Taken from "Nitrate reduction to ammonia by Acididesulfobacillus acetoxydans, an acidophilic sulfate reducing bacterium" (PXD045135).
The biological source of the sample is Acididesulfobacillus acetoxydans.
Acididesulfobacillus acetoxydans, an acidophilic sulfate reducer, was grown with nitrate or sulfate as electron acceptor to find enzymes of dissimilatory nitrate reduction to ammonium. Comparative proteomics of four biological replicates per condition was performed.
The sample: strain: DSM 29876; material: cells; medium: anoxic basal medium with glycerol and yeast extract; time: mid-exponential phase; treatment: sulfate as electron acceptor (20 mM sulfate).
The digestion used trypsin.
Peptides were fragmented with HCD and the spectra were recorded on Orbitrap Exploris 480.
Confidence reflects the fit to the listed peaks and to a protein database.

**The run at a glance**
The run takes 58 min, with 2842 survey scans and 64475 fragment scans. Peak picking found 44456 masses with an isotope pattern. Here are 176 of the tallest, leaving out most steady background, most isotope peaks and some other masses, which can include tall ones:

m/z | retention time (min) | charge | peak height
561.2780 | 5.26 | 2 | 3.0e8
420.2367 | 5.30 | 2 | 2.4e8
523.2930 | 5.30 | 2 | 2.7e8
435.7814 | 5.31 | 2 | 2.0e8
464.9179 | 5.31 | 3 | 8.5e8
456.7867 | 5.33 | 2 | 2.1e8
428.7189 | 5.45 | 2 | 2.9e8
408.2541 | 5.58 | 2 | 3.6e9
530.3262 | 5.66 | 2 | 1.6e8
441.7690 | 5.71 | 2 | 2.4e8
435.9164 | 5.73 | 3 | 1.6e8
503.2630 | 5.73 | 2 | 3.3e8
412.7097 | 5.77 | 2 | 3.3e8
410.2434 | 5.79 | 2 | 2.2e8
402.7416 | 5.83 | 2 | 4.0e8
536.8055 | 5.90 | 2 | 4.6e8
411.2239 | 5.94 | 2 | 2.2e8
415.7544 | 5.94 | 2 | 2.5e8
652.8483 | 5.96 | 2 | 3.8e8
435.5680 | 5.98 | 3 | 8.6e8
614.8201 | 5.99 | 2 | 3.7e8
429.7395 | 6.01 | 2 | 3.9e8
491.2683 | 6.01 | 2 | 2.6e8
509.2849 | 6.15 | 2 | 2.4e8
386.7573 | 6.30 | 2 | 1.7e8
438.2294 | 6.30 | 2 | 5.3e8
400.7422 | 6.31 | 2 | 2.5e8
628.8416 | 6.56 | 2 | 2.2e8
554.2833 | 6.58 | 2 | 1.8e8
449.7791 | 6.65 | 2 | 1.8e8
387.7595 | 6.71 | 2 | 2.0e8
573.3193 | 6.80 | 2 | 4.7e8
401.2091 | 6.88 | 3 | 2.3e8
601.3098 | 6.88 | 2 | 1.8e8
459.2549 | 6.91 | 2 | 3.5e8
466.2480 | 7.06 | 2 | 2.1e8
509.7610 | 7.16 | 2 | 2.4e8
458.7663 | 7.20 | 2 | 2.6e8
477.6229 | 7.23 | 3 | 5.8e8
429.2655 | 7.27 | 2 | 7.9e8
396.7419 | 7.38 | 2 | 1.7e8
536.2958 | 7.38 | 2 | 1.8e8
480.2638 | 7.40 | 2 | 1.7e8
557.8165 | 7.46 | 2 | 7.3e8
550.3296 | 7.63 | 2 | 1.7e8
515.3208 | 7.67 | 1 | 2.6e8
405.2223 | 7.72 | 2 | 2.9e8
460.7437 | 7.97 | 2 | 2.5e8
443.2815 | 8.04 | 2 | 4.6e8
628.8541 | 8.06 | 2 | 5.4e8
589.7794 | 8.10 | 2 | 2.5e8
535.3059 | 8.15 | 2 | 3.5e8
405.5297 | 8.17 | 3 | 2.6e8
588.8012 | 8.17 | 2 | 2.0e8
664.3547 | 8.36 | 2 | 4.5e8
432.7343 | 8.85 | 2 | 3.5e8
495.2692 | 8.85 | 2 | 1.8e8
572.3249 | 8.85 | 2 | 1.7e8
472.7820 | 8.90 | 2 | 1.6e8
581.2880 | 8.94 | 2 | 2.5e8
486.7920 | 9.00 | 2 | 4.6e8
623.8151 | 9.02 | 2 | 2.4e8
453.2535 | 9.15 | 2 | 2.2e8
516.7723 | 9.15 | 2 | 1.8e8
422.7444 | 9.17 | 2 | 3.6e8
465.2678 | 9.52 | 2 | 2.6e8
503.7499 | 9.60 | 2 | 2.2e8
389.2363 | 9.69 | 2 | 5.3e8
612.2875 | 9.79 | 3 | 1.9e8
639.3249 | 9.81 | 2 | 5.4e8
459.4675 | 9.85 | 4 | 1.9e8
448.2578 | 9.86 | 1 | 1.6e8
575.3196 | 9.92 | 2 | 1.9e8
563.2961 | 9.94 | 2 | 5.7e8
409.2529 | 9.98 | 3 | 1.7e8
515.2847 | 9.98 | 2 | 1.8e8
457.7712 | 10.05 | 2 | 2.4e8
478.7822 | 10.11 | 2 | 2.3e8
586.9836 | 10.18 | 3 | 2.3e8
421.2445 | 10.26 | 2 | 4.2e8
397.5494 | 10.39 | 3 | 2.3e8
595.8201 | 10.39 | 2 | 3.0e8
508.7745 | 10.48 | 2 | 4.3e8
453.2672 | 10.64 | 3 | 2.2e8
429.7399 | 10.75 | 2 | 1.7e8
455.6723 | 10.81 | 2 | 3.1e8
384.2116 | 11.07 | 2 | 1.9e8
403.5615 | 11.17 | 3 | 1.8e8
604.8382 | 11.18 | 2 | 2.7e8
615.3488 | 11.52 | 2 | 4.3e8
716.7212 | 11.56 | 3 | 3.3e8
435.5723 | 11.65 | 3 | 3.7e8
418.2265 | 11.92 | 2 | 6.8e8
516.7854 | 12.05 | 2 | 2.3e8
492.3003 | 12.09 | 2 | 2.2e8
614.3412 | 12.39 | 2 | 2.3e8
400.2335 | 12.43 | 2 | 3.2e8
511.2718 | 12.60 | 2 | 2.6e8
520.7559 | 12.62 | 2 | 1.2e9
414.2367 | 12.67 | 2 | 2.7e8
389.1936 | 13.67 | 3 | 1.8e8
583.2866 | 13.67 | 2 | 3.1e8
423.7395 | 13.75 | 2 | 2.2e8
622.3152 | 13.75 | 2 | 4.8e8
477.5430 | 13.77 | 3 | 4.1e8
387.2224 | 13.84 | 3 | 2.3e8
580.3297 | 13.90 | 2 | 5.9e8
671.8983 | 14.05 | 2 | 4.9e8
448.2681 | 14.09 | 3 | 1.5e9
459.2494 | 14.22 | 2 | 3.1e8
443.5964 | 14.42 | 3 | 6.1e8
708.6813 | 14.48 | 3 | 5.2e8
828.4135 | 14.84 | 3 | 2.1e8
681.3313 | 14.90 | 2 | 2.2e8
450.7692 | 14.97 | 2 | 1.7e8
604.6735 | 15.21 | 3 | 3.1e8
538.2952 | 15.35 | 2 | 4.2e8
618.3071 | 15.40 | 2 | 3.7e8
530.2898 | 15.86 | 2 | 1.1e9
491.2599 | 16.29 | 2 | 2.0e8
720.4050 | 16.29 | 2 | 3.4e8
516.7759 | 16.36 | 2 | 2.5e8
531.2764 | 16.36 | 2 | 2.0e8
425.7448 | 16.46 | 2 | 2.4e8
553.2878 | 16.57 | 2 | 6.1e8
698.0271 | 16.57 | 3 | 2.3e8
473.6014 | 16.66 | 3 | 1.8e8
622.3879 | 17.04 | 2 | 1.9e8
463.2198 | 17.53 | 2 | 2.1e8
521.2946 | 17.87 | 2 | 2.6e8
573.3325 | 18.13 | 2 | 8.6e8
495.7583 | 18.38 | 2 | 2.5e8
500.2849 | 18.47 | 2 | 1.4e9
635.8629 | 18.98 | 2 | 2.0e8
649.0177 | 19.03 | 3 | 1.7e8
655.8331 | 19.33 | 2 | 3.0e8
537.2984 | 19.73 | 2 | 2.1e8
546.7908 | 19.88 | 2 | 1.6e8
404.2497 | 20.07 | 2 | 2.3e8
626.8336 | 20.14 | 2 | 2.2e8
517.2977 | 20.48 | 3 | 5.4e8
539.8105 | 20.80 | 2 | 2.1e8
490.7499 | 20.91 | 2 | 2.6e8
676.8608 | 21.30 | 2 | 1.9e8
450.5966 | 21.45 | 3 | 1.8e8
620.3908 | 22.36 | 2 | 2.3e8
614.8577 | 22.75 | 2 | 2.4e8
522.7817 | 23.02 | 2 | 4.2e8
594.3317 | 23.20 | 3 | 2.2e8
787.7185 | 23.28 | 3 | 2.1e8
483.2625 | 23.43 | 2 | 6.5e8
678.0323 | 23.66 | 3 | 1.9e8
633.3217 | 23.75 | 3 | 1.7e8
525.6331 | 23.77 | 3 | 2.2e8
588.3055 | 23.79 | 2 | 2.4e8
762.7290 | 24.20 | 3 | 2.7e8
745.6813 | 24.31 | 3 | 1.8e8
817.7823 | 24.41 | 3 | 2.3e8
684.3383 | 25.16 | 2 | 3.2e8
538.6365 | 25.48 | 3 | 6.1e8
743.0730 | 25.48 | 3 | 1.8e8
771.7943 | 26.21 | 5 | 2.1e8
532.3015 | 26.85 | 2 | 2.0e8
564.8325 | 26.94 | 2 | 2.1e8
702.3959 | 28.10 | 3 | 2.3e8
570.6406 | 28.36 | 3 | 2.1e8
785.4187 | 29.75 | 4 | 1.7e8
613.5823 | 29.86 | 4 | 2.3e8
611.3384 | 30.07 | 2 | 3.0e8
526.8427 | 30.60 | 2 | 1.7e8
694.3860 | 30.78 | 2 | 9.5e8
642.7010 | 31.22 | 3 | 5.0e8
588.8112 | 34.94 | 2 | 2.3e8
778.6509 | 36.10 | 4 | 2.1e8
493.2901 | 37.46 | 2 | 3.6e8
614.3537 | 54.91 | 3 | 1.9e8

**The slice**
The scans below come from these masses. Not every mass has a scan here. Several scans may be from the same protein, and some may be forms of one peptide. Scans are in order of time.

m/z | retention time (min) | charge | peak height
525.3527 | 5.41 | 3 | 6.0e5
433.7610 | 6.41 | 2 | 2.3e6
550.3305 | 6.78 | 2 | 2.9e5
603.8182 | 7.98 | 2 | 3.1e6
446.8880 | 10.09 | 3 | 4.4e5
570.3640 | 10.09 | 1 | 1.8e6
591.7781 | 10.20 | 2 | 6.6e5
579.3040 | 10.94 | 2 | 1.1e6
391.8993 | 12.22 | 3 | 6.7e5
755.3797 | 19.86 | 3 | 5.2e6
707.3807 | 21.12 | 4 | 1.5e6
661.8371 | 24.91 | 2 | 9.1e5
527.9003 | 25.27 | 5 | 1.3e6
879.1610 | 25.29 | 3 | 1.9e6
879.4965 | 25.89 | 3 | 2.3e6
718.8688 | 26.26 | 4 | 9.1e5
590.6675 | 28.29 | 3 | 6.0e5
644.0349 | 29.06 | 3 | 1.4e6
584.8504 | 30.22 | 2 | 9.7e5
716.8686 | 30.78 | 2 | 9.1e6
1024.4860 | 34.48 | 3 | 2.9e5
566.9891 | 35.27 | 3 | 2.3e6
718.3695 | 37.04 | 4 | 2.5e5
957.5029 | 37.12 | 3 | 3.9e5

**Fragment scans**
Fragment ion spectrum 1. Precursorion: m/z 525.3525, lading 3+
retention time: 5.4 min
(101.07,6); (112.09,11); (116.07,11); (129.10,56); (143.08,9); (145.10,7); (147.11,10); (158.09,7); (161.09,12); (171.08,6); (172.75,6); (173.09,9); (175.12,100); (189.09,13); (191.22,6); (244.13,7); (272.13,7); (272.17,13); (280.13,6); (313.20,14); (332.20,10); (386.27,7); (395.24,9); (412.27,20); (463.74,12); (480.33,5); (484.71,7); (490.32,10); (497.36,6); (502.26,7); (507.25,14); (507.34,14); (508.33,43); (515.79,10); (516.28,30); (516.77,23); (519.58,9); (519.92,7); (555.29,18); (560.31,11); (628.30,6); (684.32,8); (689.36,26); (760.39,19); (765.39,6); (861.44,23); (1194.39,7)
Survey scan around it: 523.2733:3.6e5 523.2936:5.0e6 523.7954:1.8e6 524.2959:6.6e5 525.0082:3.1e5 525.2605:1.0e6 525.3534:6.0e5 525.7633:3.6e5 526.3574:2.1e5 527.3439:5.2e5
Assigned peaks: nothing assigned
Proposed peptide: no peptide assigned

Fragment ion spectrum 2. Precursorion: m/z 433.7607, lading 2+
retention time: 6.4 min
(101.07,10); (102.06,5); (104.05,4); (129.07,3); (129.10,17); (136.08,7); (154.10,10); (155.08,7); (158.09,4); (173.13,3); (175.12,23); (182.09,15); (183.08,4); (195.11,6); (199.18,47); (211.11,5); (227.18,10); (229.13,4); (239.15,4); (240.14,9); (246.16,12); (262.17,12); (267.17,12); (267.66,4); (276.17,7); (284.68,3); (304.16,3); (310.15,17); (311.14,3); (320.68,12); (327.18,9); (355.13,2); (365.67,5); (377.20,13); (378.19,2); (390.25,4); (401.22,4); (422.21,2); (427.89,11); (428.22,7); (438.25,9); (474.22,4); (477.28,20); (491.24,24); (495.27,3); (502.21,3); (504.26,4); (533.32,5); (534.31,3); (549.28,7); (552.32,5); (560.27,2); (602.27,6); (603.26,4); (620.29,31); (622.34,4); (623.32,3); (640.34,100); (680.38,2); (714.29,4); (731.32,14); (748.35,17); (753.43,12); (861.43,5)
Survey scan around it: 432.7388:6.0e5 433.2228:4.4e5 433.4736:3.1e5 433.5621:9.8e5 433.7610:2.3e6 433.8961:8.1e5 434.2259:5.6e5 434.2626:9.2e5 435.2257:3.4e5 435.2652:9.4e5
Assigned peaks: 175.12 is y1, 390.25 is y3, 477.28 is y4, 640.34 is y5, 320.68 is y5++, 753.43 is y6, 227.18 is b2, 158.09 is y1-NH3, 622.34 is y5-H2O, 623.32 is y5-NH3, 199.18 is a2, 136.08 is Y immonium
Proposed peptide: LIYSSKR (prob. 99%)

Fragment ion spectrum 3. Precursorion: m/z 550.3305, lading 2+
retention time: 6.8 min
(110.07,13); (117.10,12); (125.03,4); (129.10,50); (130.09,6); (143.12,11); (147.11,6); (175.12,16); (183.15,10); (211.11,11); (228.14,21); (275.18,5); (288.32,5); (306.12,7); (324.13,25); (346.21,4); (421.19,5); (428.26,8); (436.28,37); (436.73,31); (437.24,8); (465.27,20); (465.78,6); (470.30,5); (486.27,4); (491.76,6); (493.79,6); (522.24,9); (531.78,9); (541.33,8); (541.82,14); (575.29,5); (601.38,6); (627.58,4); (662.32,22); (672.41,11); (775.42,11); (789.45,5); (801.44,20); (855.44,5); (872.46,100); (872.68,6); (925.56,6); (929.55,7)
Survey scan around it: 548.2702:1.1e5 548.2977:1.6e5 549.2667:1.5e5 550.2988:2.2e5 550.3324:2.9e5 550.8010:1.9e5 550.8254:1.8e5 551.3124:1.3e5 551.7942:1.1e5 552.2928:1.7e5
Assigned peaks: 147.11 is y1, 275.18 is y3, 346.21 is y4, 601.38 is y7, 672.41 is y8, 801.44 is y9, 929.55 is y10, 465.27 is y10++, 428.26 is b4, 129.10 is y1-H2O, 130.09 is y1-NH3, 143.12 is a2, 541.33 is p-H2O++, 541.82 is p-NH3++
Proposed peptide: AVKEAALAAGAK (prob. 99%)

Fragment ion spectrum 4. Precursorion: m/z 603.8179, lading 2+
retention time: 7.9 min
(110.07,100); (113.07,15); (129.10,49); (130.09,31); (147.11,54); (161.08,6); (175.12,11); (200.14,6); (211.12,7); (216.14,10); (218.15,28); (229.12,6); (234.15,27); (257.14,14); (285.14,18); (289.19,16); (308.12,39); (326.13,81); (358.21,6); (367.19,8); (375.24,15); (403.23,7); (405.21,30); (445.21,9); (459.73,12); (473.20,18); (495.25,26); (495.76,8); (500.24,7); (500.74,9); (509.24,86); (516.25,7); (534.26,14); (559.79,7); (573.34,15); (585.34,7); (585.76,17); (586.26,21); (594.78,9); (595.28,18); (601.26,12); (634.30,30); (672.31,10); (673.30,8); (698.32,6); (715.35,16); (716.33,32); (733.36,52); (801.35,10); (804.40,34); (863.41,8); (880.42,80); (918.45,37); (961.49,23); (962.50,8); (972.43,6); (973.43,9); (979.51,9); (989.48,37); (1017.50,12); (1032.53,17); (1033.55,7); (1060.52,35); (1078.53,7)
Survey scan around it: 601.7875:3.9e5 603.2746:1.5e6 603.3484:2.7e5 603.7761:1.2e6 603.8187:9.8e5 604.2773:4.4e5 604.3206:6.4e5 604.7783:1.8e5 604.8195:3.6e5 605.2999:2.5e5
Assigned peaks: 147.11 is y1, 218.15 is y2, 289.19 is y3, 403.23 is y4, 573.34 is y6, 634.30 is b5, 367.19 is b6++, 804.40 is b7, 918.45 is b8, 459.73 is b8++, 989.48 is b9, 495.25 is b9++, 1060.52 is b10, 129.10 is y1-H2O, 130.09 is y1-NH3, 200.14 is y2-H2O, 961.49 is y9-H2O, 559.79 is y10-NH3++, 211.12 is b2-NH3, 715.35 is b6-H2O, 1032.53 is a10
Proposed peptide: ARYQDVANAAK (prob. 99%)
Probable second peptide in the scan: GMHFQAEGNSK, charge 2, m/z 603.27; its peaks: 234.15 is y2, 326.13 is b3, 405.21 is y4, 473.20 is b4, 534.26 is y5, 601.26 is b5, 733.36 is y7, 880.42 is y8

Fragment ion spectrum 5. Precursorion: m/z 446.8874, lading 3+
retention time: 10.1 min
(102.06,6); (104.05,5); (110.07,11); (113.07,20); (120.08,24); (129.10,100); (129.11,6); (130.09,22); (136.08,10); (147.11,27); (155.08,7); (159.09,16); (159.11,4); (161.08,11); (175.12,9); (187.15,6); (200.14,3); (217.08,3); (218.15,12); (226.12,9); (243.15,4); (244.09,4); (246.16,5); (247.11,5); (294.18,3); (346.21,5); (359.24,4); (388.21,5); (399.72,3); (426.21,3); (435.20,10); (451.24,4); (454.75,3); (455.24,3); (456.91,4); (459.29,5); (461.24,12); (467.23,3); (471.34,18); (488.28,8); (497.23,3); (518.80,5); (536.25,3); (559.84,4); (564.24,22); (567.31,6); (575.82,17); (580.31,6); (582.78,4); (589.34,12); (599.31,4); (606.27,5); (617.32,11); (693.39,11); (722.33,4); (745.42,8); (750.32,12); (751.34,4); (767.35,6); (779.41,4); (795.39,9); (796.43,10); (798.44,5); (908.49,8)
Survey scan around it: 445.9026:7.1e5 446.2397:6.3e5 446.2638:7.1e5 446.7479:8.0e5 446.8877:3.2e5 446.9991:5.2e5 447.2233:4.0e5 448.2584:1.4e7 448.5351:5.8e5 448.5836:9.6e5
Assigned peaks: 147.11 is y1, 218.15 is y2, 346.21 is y4, 461.24 is y5, 589.34 is y6, 388.21 is y7++, 435.20 is b3, 564.24 is b4, 750.32 is b5, 497.23 is b7++, 129.10 is y1-H2O, 130.09 is y1-NH3, 200.14 is y2-H2O, 582.78 is y10-H2O++, 129.11 is a1, 722.33 is a5, 244.09 is DAG internal, 102.06 is E immonium, 136.08 is Y immonium, 159.09 is W immonium
Proposed peptide: RYDEWKDAGAK (prob. 99%)

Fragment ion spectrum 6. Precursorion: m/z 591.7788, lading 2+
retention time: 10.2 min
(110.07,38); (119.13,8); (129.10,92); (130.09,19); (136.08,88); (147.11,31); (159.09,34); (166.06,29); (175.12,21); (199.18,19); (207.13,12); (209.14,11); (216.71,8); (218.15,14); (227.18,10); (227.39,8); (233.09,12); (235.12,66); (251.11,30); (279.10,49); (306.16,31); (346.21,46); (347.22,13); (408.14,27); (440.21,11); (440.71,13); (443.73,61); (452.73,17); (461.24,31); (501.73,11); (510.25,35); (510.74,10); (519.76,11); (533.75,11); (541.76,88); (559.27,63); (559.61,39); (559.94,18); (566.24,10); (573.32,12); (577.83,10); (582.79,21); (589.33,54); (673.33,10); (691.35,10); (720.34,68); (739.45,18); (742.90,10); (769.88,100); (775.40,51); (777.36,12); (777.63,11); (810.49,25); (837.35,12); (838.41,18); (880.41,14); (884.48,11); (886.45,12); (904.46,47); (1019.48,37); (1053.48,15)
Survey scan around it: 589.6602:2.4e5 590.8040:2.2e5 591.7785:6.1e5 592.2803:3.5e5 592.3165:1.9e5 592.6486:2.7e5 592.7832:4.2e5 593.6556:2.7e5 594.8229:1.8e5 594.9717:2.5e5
Relative to scan 5, the neutral mass is about 156.10 Da lighter. The peaks in common include scan 5's y1, y2, y4, y5 and y6. Shifted by that mass: that scan's b3 to 279.10 (b2 here), b4 to 408.14 (b3 here).
Assigned peaks: 147.11 is y1, 218.15 is y2, 346.21 is y4, 461.24 is y5, 589.33 is y6, 775.40 is y7, 904.46 is y8, 452.73 is y8++, 1019.48 is y9, 510.25 is y9++, 279.10 is b2, 408.14 is b3, 837.35 is b6, 129.10 is y1-H2O, 130.09 is y1-NH3, 886.45 is y8-H2O, 443.73 is y8-H2O++, 501.73 is y9-NH3++, 251.11 is a2, 136.08 is Y immonium, 159.09 is W immonium
Proposed peptide: YDEWKDAGAK (prob. 99%)

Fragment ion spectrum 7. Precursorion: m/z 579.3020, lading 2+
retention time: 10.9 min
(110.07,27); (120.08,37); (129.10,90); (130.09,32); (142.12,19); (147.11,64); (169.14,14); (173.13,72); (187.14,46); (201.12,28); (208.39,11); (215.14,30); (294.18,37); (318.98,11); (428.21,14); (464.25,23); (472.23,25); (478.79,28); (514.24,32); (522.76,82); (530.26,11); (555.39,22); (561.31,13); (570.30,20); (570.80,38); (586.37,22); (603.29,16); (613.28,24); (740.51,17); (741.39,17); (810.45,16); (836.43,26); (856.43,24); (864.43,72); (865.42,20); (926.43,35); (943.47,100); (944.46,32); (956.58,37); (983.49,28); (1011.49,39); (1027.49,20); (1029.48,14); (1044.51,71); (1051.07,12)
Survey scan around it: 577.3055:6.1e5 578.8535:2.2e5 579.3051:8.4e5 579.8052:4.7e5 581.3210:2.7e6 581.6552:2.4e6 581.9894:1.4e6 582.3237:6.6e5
Assigned peaks: 147.11 is y1, 294.18 is y2, 741.39 is y5, 856.43 is y6, 943.47 is y7, 472.23 is y7++, 1044.51 is y8, 522.76 is y8++, 215.14 is b2, 864.43 is b7, 1011.49 is b8, 129.10 is y1-H2O, 130.09 is y1-NH3, 926.43 is y7-NH3, 1027.49 is y8-NH3, 514.24 is y8-NH3++, 187.14 is a2, 836.43 is a7, 570.30 is p-H2O++, 570.80 is p-NH3++, 120.08 is F immonium
Proposed peptide: LTSDRYQFK (prob. 99%)

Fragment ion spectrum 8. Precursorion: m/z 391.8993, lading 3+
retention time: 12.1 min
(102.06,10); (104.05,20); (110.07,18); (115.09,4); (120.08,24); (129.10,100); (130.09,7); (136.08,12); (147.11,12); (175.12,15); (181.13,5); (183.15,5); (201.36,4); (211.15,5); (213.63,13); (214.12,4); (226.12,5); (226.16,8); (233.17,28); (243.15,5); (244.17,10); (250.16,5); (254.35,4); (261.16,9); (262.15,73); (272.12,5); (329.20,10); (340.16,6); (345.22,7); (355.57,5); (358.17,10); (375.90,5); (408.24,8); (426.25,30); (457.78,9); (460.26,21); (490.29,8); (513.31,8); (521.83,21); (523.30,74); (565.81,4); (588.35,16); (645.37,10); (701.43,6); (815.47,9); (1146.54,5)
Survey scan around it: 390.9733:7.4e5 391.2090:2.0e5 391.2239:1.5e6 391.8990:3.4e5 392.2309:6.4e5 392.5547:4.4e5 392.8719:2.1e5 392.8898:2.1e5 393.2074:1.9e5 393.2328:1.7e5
Assigned peaks: 175.12 is y1, 345.22 is y3, 460.26 is y4, 588.35 is y5, 701.43 is y6, 815.47 is y7, 408.24 is y7++, 457.78 is y8++, 521.83 is y9++, 513.31 is y9-NH3++, 104.05 is M immonium
Proposed peptide: MKVNLKDVAR (prob. 99%)

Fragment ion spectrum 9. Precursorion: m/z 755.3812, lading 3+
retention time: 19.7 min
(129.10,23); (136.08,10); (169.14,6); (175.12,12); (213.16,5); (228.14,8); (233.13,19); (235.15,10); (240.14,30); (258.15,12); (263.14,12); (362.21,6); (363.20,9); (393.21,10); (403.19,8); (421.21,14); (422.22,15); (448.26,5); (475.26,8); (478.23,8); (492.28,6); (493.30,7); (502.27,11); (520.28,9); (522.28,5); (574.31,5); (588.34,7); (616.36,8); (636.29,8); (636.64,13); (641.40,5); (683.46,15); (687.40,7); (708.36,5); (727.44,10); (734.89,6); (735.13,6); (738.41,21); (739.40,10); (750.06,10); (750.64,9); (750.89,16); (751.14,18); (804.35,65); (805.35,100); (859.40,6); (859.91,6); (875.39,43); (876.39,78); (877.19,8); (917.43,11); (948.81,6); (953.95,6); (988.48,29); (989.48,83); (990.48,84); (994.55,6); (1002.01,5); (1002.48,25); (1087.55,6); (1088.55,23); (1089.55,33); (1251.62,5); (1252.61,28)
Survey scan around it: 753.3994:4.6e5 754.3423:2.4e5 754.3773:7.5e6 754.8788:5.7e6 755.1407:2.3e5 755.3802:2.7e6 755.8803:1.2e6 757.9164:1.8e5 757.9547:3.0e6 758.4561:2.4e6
Assigned peaks: nothing assigned
Proposed peptide: no reliable match
Some peaks fit a peptide that may have been co-isolated: GTVYVLAPNDDTSR, charge 2, m/z 754.38; its peaks: 175.12 is y1, 258.15 is b3, 421.21 is b4, 478.23 is y4, 520.28 is b5, 875.39 is y8

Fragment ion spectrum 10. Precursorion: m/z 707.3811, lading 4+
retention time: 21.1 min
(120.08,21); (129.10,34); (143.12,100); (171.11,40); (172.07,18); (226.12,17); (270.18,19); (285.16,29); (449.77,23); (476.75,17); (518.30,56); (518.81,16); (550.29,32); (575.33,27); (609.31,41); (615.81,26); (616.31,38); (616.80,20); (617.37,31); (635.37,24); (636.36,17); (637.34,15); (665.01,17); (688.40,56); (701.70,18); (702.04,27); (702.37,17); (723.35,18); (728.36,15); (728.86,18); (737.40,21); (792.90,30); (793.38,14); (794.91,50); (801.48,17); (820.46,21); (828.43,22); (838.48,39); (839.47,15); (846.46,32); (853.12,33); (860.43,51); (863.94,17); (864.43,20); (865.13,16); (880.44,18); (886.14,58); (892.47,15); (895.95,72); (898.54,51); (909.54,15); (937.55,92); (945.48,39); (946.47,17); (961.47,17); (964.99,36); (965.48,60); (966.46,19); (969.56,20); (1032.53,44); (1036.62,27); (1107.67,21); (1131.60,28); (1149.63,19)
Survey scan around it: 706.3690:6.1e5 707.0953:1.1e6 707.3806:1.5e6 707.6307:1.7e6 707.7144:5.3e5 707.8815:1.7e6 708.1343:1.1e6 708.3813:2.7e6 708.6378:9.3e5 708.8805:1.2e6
Assigned peaks: 518.30 is y5, 617.37 is y6, 688.40 is y7, 801.48 is y8, 898.54 is y9, 449.77 is y9++, 969.56 is y10, 737.40 is y14++, 794.91 is y15++, 860.43 is y16++, 895.95 is y17++, 945.48 is y18++, 853.12 is y24+++, 886.14 is y25+++, 171.11 is b2, 270.18 is b3, 838.48 is b8, 937.55 is b9, 1036.62 is b10, 518.81 is b10++, 1107.67 is b11, 964.99 is b18++, 129.10 is y1-H2O, 828.43 is y16-CH4SO++, 820.46 is b8-H2O, 143.12 is a2, 965.48 is b18++ M+1
Proposed peptide: GIVVREPSVVAMDM[Oxidation]DNKAPLAVGDKAK (prob. 98%)
Probable second peptide in the scan: GNIVADPETLATSK, charge 2, m/z 708.38; its peaks: 172.07 is b2, 285.16 is b3, 846.46 is y8, 1032.53 is y10, 1131.60 is y11

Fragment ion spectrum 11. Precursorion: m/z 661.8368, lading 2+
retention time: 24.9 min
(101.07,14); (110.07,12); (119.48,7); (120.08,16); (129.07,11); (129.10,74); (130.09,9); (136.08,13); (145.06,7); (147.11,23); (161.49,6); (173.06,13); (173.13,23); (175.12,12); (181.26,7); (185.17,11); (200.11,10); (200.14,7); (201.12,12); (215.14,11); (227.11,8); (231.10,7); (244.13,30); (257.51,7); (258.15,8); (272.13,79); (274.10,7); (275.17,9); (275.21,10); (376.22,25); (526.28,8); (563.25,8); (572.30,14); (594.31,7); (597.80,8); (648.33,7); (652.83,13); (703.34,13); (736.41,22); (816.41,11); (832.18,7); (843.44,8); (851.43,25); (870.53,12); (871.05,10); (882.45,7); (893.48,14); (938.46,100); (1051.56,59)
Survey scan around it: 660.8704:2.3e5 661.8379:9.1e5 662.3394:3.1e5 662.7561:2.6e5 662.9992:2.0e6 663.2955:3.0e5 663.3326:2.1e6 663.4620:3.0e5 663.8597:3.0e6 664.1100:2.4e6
Assigned peaks: 147.11 is y1, 275.17 is y2, 376.22 is y3, 736.41 is y6, 851.43 is y7, 938.46 is y8, 1051.56 is y9, 526.28 is y9++, 173.06 is b2, 272.13 is b3, 129.10 is y1-H2O, 130.09 is y1-NH3, 258.15 is y2-NH3, 145.06 is a2, 244.13 is a3, 652.83 is p-H2O++, 173.13 is IS-CO internal, 201.12 is IS internal, 101.07 is Q immonium, 120.08 is F immonium
Proposed peptide: DGVISDFNVTQK (prob. 99%)

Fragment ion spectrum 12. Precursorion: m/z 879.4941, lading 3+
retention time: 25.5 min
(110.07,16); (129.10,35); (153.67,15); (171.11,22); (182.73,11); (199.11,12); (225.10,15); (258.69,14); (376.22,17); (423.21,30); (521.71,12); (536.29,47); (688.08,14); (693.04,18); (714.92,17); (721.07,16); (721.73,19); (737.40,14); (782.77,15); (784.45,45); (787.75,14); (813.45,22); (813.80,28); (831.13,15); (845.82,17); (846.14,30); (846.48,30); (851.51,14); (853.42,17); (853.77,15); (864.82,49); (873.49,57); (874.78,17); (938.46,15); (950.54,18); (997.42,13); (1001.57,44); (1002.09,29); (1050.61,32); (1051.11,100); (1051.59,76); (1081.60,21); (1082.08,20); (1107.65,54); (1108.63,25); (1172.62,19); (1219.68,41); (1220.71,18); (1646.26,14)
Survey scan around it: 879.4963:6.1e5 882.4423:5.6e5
Assigned peaks: 376.22 is y3, 737.40 is y6, 1001.57 is y18++, 1051.11 is y19++, 1107.65 is y20++, 1219.68 is y22++, 199.11 is b2, 423.21 is b4, 536.29 is b5, 714.92 is b13++, 950.54 is b18++, 1081.60 is b20++, 129.10 is y1-H2O, 784.45 is b15-NH3++, 1172.62 is b22-H2O++, 171.11 is a2, 873.49 is p-H2O+++, 110.07 is H immonium
Proposed peptide: TPSHIVAIRPLKDGVISDFN[Deamidated]VTQK (prob. 85%); or something unlisted (prob. 15%)

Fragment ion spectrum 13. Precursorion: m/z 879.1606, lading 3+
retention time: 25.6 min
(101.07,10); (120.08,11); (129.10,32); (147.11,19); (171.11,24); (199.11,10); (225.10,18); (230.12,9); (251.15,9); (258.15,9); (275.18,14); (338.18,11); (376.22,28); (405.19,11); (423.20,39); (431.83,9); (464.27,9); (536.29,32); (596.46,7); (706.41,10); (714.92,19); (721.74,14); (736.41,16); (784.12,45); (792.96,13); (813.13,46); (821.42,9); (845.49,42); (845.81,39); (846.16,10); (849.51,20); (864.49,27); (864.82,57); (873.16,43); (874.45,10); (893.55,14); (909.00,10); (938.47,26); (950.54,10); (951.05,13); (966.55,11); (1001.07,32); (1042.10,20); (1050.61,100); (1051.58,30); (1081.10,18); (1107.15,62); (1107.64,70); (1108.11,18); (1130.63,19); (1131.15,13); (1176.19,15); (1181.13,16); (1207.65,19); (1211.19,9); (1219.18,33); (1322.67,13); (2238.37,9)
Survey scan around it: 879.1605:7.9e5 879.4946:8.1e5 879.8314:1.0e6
Relative to scan 12, the neutral mass is about 1.00 Da lighter. Recurring here: that scan's b2, b4, b5, b13++, b18++ and y3. Shifted by that mass, divided by the ion's charge: that scan's b20++ to 1081.10, y6 to 736.41, y18++ to 1001.07, y19++ to 1050.61, y20++ to 1107.15.
Assigned peaks: 147.11 is y1, 275.18 is y2, 376.22 is y3, 736.41 is y6, 938.47 is y8, 1207.65 is y11, 1322.67 is y12, 909.00 is y16++, 1001.07 is y18++, 1050.61 is y19++, 1107.15 is y20++, 784.12 is y21+++, 1219.18 is y22++, 813.13 is y22+++, 199.11 is b2, 423.20 is b4, 536.29 is b5, 714.92 is b13++, 792.96 is b15++, 849.51 is b16++, 950.54 is b18++, 1081.10 is b20++, 1130.63 is b21++, 1181.13 is b22++, 129.10 is y1-H2O, 1042.10 is y19-NH3++, 405.19 is b4-H2O, 706.41 is b13-NH3++, 171.11 is a2, 258.15 is a3, 873.16 is p-H2O+++, 225.10 is SH internal, 230.12 is TQ internal, 251.15 is HI internal, 338.18 is SHI internal, 101.07 is Q immonium, 120.08 is F immonium
Proposed peptide: TPSHIVAIRPLKDGVISDFNVTQK (prob. 99%)

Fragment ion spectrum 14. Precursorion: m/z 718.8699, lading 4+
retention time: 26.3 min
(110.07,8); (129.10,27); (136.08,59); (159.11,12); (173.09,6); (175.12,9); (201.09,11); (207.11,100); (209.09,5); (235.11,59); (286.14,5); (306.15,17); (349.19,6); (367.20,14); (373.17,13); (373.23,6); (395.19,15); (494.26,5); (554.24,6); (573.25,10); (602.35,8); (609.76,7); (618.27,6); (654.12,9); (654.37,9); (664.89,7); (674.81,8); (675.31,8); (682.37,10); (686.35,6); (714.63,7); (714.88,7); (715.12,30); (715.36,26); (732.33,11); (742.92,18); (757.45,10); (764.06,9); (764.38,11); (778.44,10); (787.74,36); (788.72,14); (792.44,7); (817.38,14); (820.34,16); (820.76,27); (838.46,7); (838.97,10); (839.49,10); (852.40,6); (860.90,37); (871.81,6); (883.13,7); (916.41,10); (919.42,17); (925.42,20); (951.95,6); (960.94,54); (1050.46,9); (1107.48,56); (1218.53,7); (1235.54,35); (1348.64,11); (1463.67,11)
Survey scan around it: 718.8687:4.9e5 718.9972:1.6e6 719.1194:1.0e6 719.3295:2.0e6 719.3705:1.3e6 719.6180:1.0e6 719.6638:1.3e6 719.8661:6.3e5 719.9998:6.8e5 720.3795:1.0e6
Assigned peaks: 175.12 is y1, 742.92 is y14++, 778.44 is y15++, 764.06 is y21+++, 787.74 is y22+++, 820.76 is y23+++, 209.09 is b2-H2O, 395.19 is b4-H2O, 494.26 is b5-H2O, 286.14 is a3
Proposed peptide: EPSVVAMDMDNKAPLAVGDKAKEMIGR (prob. 90%)

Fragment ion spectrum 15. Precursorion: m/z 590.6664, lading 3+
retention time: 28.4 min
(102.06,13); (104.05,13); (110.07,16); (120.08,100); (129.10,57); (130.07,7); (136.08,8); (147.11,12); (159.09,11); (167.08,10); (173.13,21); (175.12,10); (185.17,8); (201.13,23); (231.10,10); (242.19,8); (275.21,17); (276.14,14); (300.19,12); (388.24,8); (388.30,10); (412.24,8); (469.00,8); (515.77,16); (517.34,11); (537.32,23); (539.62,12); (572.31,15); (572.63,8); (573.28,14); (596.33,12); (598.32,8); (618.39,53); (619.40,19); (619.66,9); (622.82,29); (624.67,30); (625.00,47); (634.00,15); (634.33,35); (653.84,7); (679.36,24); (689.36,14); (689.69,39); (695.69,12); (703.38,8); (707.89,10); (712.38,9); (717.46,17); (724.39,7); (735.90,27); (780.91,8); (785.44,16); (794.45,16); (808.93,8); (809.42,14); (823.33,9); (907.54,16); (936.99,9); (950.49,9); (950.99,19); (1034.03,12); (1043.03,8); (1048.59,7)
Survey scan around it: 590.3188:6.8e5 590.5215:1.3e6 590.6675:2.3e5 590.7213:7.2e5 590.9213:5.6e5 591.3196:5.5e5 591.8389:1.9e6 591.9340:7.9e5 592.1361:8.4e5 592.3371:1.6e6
Assigned peaks: 175.12 is y1, 785.44 is y6, 515.77 is y9++, 573.28 is y10++, 622.82 is y11++, 679.36 is y12++, 735.90 is y13++, 201.13 is b2, 300.19 is b3, 173.13 is a2, 102.06 is E immonium
Proposed peptide: SLVILVDSSADIPRER (prob. 99%)

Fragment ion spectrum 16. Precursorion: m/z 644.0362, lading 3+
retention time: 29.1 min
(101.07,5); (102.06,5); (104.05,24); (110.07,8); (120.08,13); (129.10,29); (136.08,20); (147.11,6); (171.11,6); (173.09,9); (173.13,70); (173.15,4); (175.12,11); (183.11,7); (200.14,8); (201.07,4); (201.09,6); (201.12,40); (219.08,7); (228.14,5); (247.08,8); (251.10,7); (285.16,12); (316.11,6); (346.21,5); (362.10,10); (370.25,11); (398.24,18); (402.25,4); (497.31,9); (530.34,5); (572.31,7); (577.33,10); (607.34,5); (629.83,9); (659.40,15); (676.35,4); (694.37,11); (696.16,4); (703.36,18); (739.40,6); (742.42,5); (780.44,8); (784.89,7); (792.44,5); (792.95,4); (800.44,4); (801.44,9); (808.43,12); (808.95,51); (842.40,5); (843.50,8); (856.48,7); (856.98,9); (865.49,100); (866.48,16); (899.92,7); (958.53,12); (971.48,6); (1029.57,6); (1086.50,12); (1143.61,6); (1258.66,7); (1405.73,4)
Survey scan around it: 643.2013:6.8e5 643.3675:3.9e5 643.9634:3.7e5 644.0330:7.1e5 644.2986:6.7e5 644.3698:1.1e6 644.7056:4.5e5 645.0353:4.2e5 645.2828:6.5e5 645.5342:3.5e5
Assigned peaks: 147.11 is y1, 346.21 is y3, 780.44 is y14++, 808.95 is y15++, 865.49 is y16++, 577.33 is y16+++, 201.12 is b2, 1143.61 is b11, 792.95 is b15++, 129.10 is y1-H2O, 800.44 is y15-NH3++, 856.48 is y16-H2O++, 856.98 is y16-NH3++, 183.11 is b2-H2O, 173.13 is a2, 171.11 is LG internal, 228.14 is LGG internal, 101.07 is Q immonium, 102.06 is E immonium, 104.05 is M immonium
Proposed peptide: TVLGGADREMLKSLLAQK (prob. 90%)
Probable second peptide in the scan: MDDYFDNADAIEKNLR, charge 3, m/z 643.96; its peaks: 175.12 is y1, 247.08 is b2, 362.10 is b3, 402.25 is y3, 530.34 is y4, 1029.57 is y9

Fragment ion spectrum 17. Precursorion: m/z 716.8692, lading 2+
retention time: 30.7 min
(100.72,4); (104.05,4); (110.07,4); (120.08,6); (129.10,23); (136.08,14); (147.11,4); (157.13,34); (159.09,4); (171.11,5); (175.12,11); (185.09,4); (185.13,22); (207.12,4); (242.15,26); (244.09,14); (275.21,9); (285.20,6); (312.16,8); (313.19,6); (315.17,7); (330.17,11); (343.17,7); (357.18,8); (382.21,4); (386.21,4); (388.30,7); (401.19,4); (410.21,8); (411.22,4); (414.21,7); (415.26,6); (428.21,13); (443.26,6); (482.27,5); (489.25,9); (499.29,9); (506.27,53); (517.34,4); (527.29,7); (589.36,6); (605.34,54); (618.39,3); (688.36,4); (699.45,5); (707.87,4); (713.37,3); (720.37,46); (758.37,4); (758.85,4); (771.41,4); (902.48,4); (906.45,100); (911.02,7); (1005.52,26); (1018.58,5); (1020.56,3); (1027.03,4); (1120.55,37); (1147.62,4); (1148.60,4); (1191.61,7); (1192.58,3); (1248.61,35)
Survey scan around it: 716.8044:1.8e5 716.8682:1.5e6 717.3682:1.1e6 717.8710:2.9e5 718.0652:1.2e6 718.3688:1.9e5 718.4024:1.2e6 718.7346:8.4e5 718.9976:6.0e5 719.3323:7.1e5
Assigned peaks: 175.12 is y1, 506.27 is y4, 605.34 is y5, 720.37 is y6, 906.45 is y7, 1005.52 is y8, 1120.55 is y9, 1248.61 is y11, 185.13 is b2, 242.15 is b3, 313.19 is b4, 428.21 is b5, 527.29 is b6, 713.37 is b7, 489.25 is y4-NH3, 410.21 is b5-H2O, 157.13 is a2, 171.11 is LG internal, 244.09 is GAD internal, 343.17 is GADV internal, 401.19 is DVW internal, 136.08 is Y immonium, 159.09 is W immonium
Proposed peptide: ALGADVWDVPAYR (prob. 99%)

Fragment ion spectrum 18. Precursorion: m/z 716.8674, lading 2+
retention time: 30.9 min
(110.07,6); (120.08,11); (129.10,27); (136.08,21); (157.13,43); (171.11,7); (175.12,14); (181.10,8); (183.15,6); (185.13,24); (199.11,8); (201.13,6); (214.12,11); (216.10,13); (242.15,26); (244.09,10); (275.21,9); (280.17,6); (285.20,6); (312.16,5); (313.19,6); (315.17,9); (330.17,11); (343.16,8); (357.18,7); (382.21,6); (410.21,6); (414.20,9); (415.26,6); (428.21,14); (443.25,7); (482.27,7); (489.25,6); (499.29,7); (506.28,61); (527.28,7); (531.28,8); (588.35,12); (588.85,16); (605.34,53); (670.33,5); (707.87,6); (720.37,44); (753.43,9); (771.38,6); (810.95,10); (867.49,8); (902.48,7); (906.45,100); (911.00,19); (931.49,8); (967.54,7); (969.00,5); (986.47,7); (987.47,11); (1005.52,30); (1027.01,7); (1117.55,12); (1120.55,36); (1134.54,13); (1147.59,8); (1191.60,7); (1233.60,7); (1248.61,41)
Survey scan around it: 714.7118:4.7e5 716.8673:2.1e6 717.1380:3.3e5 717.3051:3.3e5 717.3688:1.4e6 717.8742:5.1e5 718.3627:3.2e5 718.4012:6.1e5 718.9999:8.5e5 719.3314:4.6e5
The same precursor as scan 17 and at about the same time. The peaks in common include scan 17's y1, y4, y5, y6, y7, y8, y9 and y11.
Assigned peaks: 175.12 is y1, 506.28 is y4, 605.34 is y5, 720.37 is y6, 906.45 is y7, 1005.52 is y8, 1120.55 is y9, 1248.61 is y11, 185.13 is b2, 242.15 is b3, 313.19 is b4, 428.21 is b5, 527.28 is b6, 489.25 is y4-NH3, 410.21 is b5-H2O, 157.13 is a2, 285.20 is a4, 499.29 is a6, 707.87 is p-H2O++, 171.11 is LG internal, 244.09 is GAD internal, 312.16 is DVP internal, 343.16 is GADV internal, 357.18 is LGAD internal, 136.08 is Y immonium
Proposed peptide: ALGADVWDVPAYR (prob. 99%)

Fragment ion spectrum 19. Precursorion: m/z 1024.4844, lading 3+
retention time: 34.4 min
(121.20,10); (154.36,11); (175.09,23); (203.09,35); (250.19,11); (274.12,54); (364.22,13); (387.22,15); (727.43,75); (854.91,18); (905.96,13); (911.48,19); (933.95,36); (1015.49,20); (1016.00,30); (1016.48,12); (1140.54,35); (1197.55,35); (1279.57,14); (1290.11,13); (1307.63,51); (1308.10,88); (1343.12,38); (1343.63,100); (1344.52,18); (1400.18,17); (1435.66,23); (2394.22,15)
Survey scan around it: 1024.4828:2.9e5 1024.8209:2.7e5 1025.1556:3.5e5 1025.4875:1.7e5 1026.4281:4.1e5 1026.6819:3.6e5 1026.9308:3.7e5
Assigned peaks: 727.43 is y6, 364.22 is y6++, 933.95 is y17++, 1015.49 is y18++, 1140.54 is y20++, 1197.55 is y21++, 1343.12 is y24++, 203.09 is b2, 274.12 is b3, 175.09 is a2, 1016.00 is y18++ M+1, 1343.63 is y24++ M+1
Proposed peptide: AMALAGYNSYYGTGSDTPYFVDPLRGER (prob. 90%)

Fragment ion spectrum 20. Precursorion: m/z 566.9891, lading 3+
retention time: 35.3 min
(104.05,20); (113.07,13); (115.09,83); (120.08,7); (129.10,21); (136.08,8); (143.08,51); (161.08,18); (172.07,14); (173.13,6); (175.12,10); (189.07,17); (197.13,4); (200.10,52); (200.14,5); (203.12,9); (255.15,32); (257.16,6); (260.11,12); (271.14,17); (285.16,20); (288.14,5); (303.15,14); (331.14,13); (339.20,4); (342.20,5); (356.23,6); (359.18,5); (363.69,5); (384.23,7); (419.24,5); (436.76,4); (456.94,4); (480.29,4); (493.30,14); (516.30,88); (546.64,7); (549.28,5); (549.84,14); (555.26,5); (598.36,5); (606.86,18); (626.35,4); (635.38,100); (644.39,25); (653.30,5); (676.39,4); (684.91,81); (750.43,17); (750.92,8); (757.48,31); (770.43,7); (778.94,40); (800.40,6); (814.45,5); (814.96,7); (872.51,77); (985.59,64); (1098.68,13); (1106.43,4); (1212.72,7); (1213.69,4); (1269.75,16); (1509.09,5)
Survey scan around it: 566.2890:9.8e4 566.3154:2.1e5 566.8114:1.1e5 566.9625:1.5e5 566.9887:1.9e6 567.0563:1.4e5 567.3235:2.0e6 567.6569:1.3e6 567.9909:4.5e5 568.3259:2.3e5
Assigned peaks: 175.12 is y1, 419.24 is y3, 516.30 is y4, 644.39 is y5, 757.48 is y6, 872.51 is y7, 436.76 is y7++, 985.59 is y8, 493.30 is y8++, 1098.68 is y9, 549.84 is y9++, 1212.72 is y10, 606.86 is y10++, 1269.75 is y11, 635.38 is y11++, 684.91 is y12++, 750.43 is y13++, 778.94 is y14++, 814.45 is y15++, 143.08 is b2, 200.10 is b3, 331.14 is b4, 676.39 is y12-NH3++, 770.43 is y14-NH3++, 115.09 is a2, 303.15 is a4, 161.08 is GM-CO internal, 172.07 is GN internal, 189.07 is GM internal, 260.11 is AGM internal, 271.14 is VGN internal, 285.16 is GNL internal, 288.14 is GMV internal, 342.20 is LLD internal, 359.18 is AGMV internal, 384.23 is VGNL internal, 104.05 is M immonium, 814.96 is y15++ M+1
Proposed peptide: AAGMVGNLLDLKPLMR (prob. 99%)

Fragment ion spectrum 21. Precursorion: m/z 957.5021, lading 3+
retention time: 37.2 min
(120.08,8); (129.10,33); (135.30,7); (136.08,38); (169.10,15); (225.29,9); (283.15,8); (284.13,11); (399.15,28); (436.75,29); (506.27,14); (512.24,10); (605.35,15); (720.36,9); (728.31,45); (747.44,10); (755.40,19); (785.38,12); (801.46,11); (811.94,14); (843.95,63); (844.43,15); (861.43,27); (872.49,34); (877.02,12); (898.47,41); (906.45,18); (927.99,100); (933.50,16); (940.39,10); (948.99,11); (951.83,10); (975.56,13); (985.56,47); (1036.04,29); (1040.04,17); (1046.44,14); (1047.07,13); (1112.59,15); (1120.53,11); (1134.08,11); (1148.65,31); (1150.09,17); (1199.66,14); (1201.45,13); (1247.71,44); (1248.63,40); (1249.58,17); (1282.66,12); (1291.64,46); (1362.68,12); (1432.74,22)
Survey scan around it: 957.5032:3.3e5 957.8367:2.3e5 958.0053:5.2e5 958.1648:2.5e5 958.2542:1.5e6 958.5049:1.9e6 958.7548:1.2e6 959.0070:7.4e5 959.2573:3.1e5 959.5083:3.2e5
Relative to scan 17, this peptide measures about 1437.76 Da heavier. The peaks in common include that scan's y4, y5, y6, y7, y9 and y11.
Assigned peaks: 506.27 is y4, 605.35 is y5, 720.36 is y6, 906.45 is y7, 1120.53 is y9, 1248.63 is y11, 1432.74 is y13, 785.38 is b7, 898.47 is b8, 755.40 is b14++, 811.94 is b15++, 933.50 is b18++, 951.83 is p-NH3+++, 136.08 is Y immonium
Proposed peptide: AEEARDILPESVKALGADVWDVPAYR (prob. 90%)

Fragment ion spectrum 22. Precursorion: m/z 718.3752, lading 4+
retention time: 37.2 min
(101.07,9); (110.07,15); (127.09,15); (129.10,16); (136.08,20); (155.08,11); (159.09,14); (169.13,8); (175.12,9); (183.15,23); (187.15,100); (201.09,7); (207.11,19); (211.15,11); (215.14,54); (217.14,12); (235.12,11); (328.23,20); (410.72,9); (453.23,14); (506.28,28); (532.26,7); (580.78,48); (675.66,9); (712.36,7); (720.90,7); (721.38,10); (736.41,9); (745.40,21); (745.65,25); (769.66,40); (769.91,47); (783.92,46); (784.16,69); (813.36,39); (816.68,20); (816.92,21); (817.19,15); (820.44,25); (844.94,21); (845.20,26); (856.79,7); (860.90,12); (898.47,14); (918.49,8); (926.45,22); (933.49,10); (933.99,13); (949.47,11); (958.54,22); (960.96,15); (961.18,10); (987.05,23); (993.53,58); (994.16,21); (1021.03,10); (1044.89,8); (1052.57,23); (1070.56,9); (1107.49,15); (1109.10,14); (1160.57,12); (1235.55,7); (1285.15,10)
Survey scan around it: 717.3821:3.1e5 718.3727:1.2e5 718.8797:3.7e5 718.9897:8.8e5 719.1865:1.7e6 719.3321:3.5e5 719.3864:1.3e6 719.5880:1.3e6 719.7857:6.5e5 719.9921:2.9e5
The same neutral mass as scan 21, at another charge and at about the same time. Shared peaks include that scan's b8, b18++ and y4.
Assigned peaks: 175.12 is y1, 506.28 is y4, 201.09 is b2, 898.47 is b8, 933.49 is b18++, 136.08 is Y immonium, 159.09 is W immonium, 933.99 is b18++ M+1
Proposed peptide: AEEARDILPESVKALGADVWDVPAYR (prob. 60%); or something unlisted (prob. 40%)
Probable second peptide in the scan: TILMGPPGAGKGTQAAVLVDRFHIPHISTGDMFR, charge 5, m/z 718.98; its peaks: 215.14 is b2, 328.23 is b3, 453.23 is y3, 813.36 is y7, 926.45 is y8, 1160.57 is y10

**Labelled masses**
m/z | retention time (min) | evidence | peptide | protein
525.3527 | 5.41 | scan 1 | unassigned | -
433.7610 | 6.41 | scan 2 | LIYSSKR | RmlC-like jelly roll fold (A0A8S0Y0P6)
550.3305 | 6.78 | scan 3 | AVKEAALAAGAK | mreB
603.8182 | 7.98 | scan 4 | ARYQDVANAAK | Trimethylamine methyltransferase MttB (A0A8S0WF18)
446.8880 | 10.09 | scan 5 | RYDEWKDAGAK | Trimethylamine methyltransferase MttB (A0A8S0WF18)
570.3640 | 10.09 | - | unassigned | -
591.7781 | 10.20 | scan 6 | YDEWKDAGAK | Trimethylamine methyltransferase MttB (A0A8S0WF18)
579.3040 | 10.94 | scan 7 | LTSDRYQFK | Trimethylamine methyltransferase MttB (A0A8S0WF18)
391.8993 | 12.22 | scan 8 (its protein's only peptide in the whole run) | MKVNLKDVAR | LacI-type HTH domain protein (A0A8S0VWM2) (rests on one peptide)
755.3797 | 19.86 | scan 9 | unassigned | -
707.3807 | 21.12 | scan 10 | GIVVREPSVVAMDM[Oxidation]DNKAPLAVGDKAK | mreB
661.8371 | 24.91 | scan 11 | DGVISDFNVTQK | mreB
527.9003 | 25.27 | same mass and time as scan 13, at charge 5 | TPSHIVAIRPLKDGVISDFNVTQK | mreB
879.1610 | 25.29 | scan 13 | TPSHIVAIRPLKDGVISDFNVTQK | mreB
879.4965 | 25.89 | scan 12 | TPSHIVAIRPLKDGVISDFN[Deamidated]VTQK | mreB
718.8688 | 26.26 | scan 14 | EPSVVAMDMDNKAPLAVGDKAKEMIGR | mreB
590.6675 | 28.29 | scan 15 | SLVILVDSSADIPRER | DegV domain-containing protein CPE0026 (A0A8S0XC30)
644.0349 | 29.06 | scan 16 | TVLGGADREMLKSLLAQK | uroporphyrinogen-III C-methyltransferase (A0A8S0X5L2)
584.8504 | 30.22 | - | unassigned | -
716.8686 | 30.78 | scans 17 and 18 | ALGADVWDVPAYR | uroporphyrinogen-III C-methyltransferase (A0A8S0X5L2)
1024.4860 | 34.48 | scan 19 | AMALAGYNSYYGTGSDTPYFVDPLRGER | Trimethylamine methyltransferase MttB (A0A8S0WF18)
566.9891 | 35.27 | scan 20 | AAGMVGNLLDLKPLMR | DegV domain-containing protein CPE0026 (A0A8S0XC30)
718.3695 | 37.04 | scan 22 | AEEARDILPESVKALGADVWDVPAYR (uncertain) | uroporphyrinogen-III C-methyltransferase (A0A8S0X5L2), if the peptide is right
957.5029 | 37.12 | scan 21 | AEEARDILPESVKALGADVWDVPAYR | uroporphyrinogen-III C-methyltransferase (A0A8S0X5L2)

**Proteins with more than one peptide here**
- Scans 3, 10, 11, 12, 13 and 14: 5 peptides of Cell shape-determining protein MreB (mreB, A0A8S0W1K4). These scans cover residues 24-79 and 115-126 of its 338 residues.
- Scans 4, 5, 6, 7 and 19: 5 peptides of Trimethylamine methyltransferase MttB (DEACI_1255, A0A8S0WF18). These scans cover residues 89-116, 119-129, 152-160 and 431-441 of its 485 residues.
- Scans 15 and 20: 2 peptides of DegV domain-containing protein CPE0026 (DEACI_2597, A0A8S0XC30). These scans cover residues 2-17 and 176-191 of its 285 residues.
- Scans 16, 17, 18 and 21: 3 peptides of uroporphyrinogen-III C-methyltransferase (DEACI_2418, A0A8S0X5L2). These scans cover residues 389-432 of its 504 residues. Scan 22 may belong here too.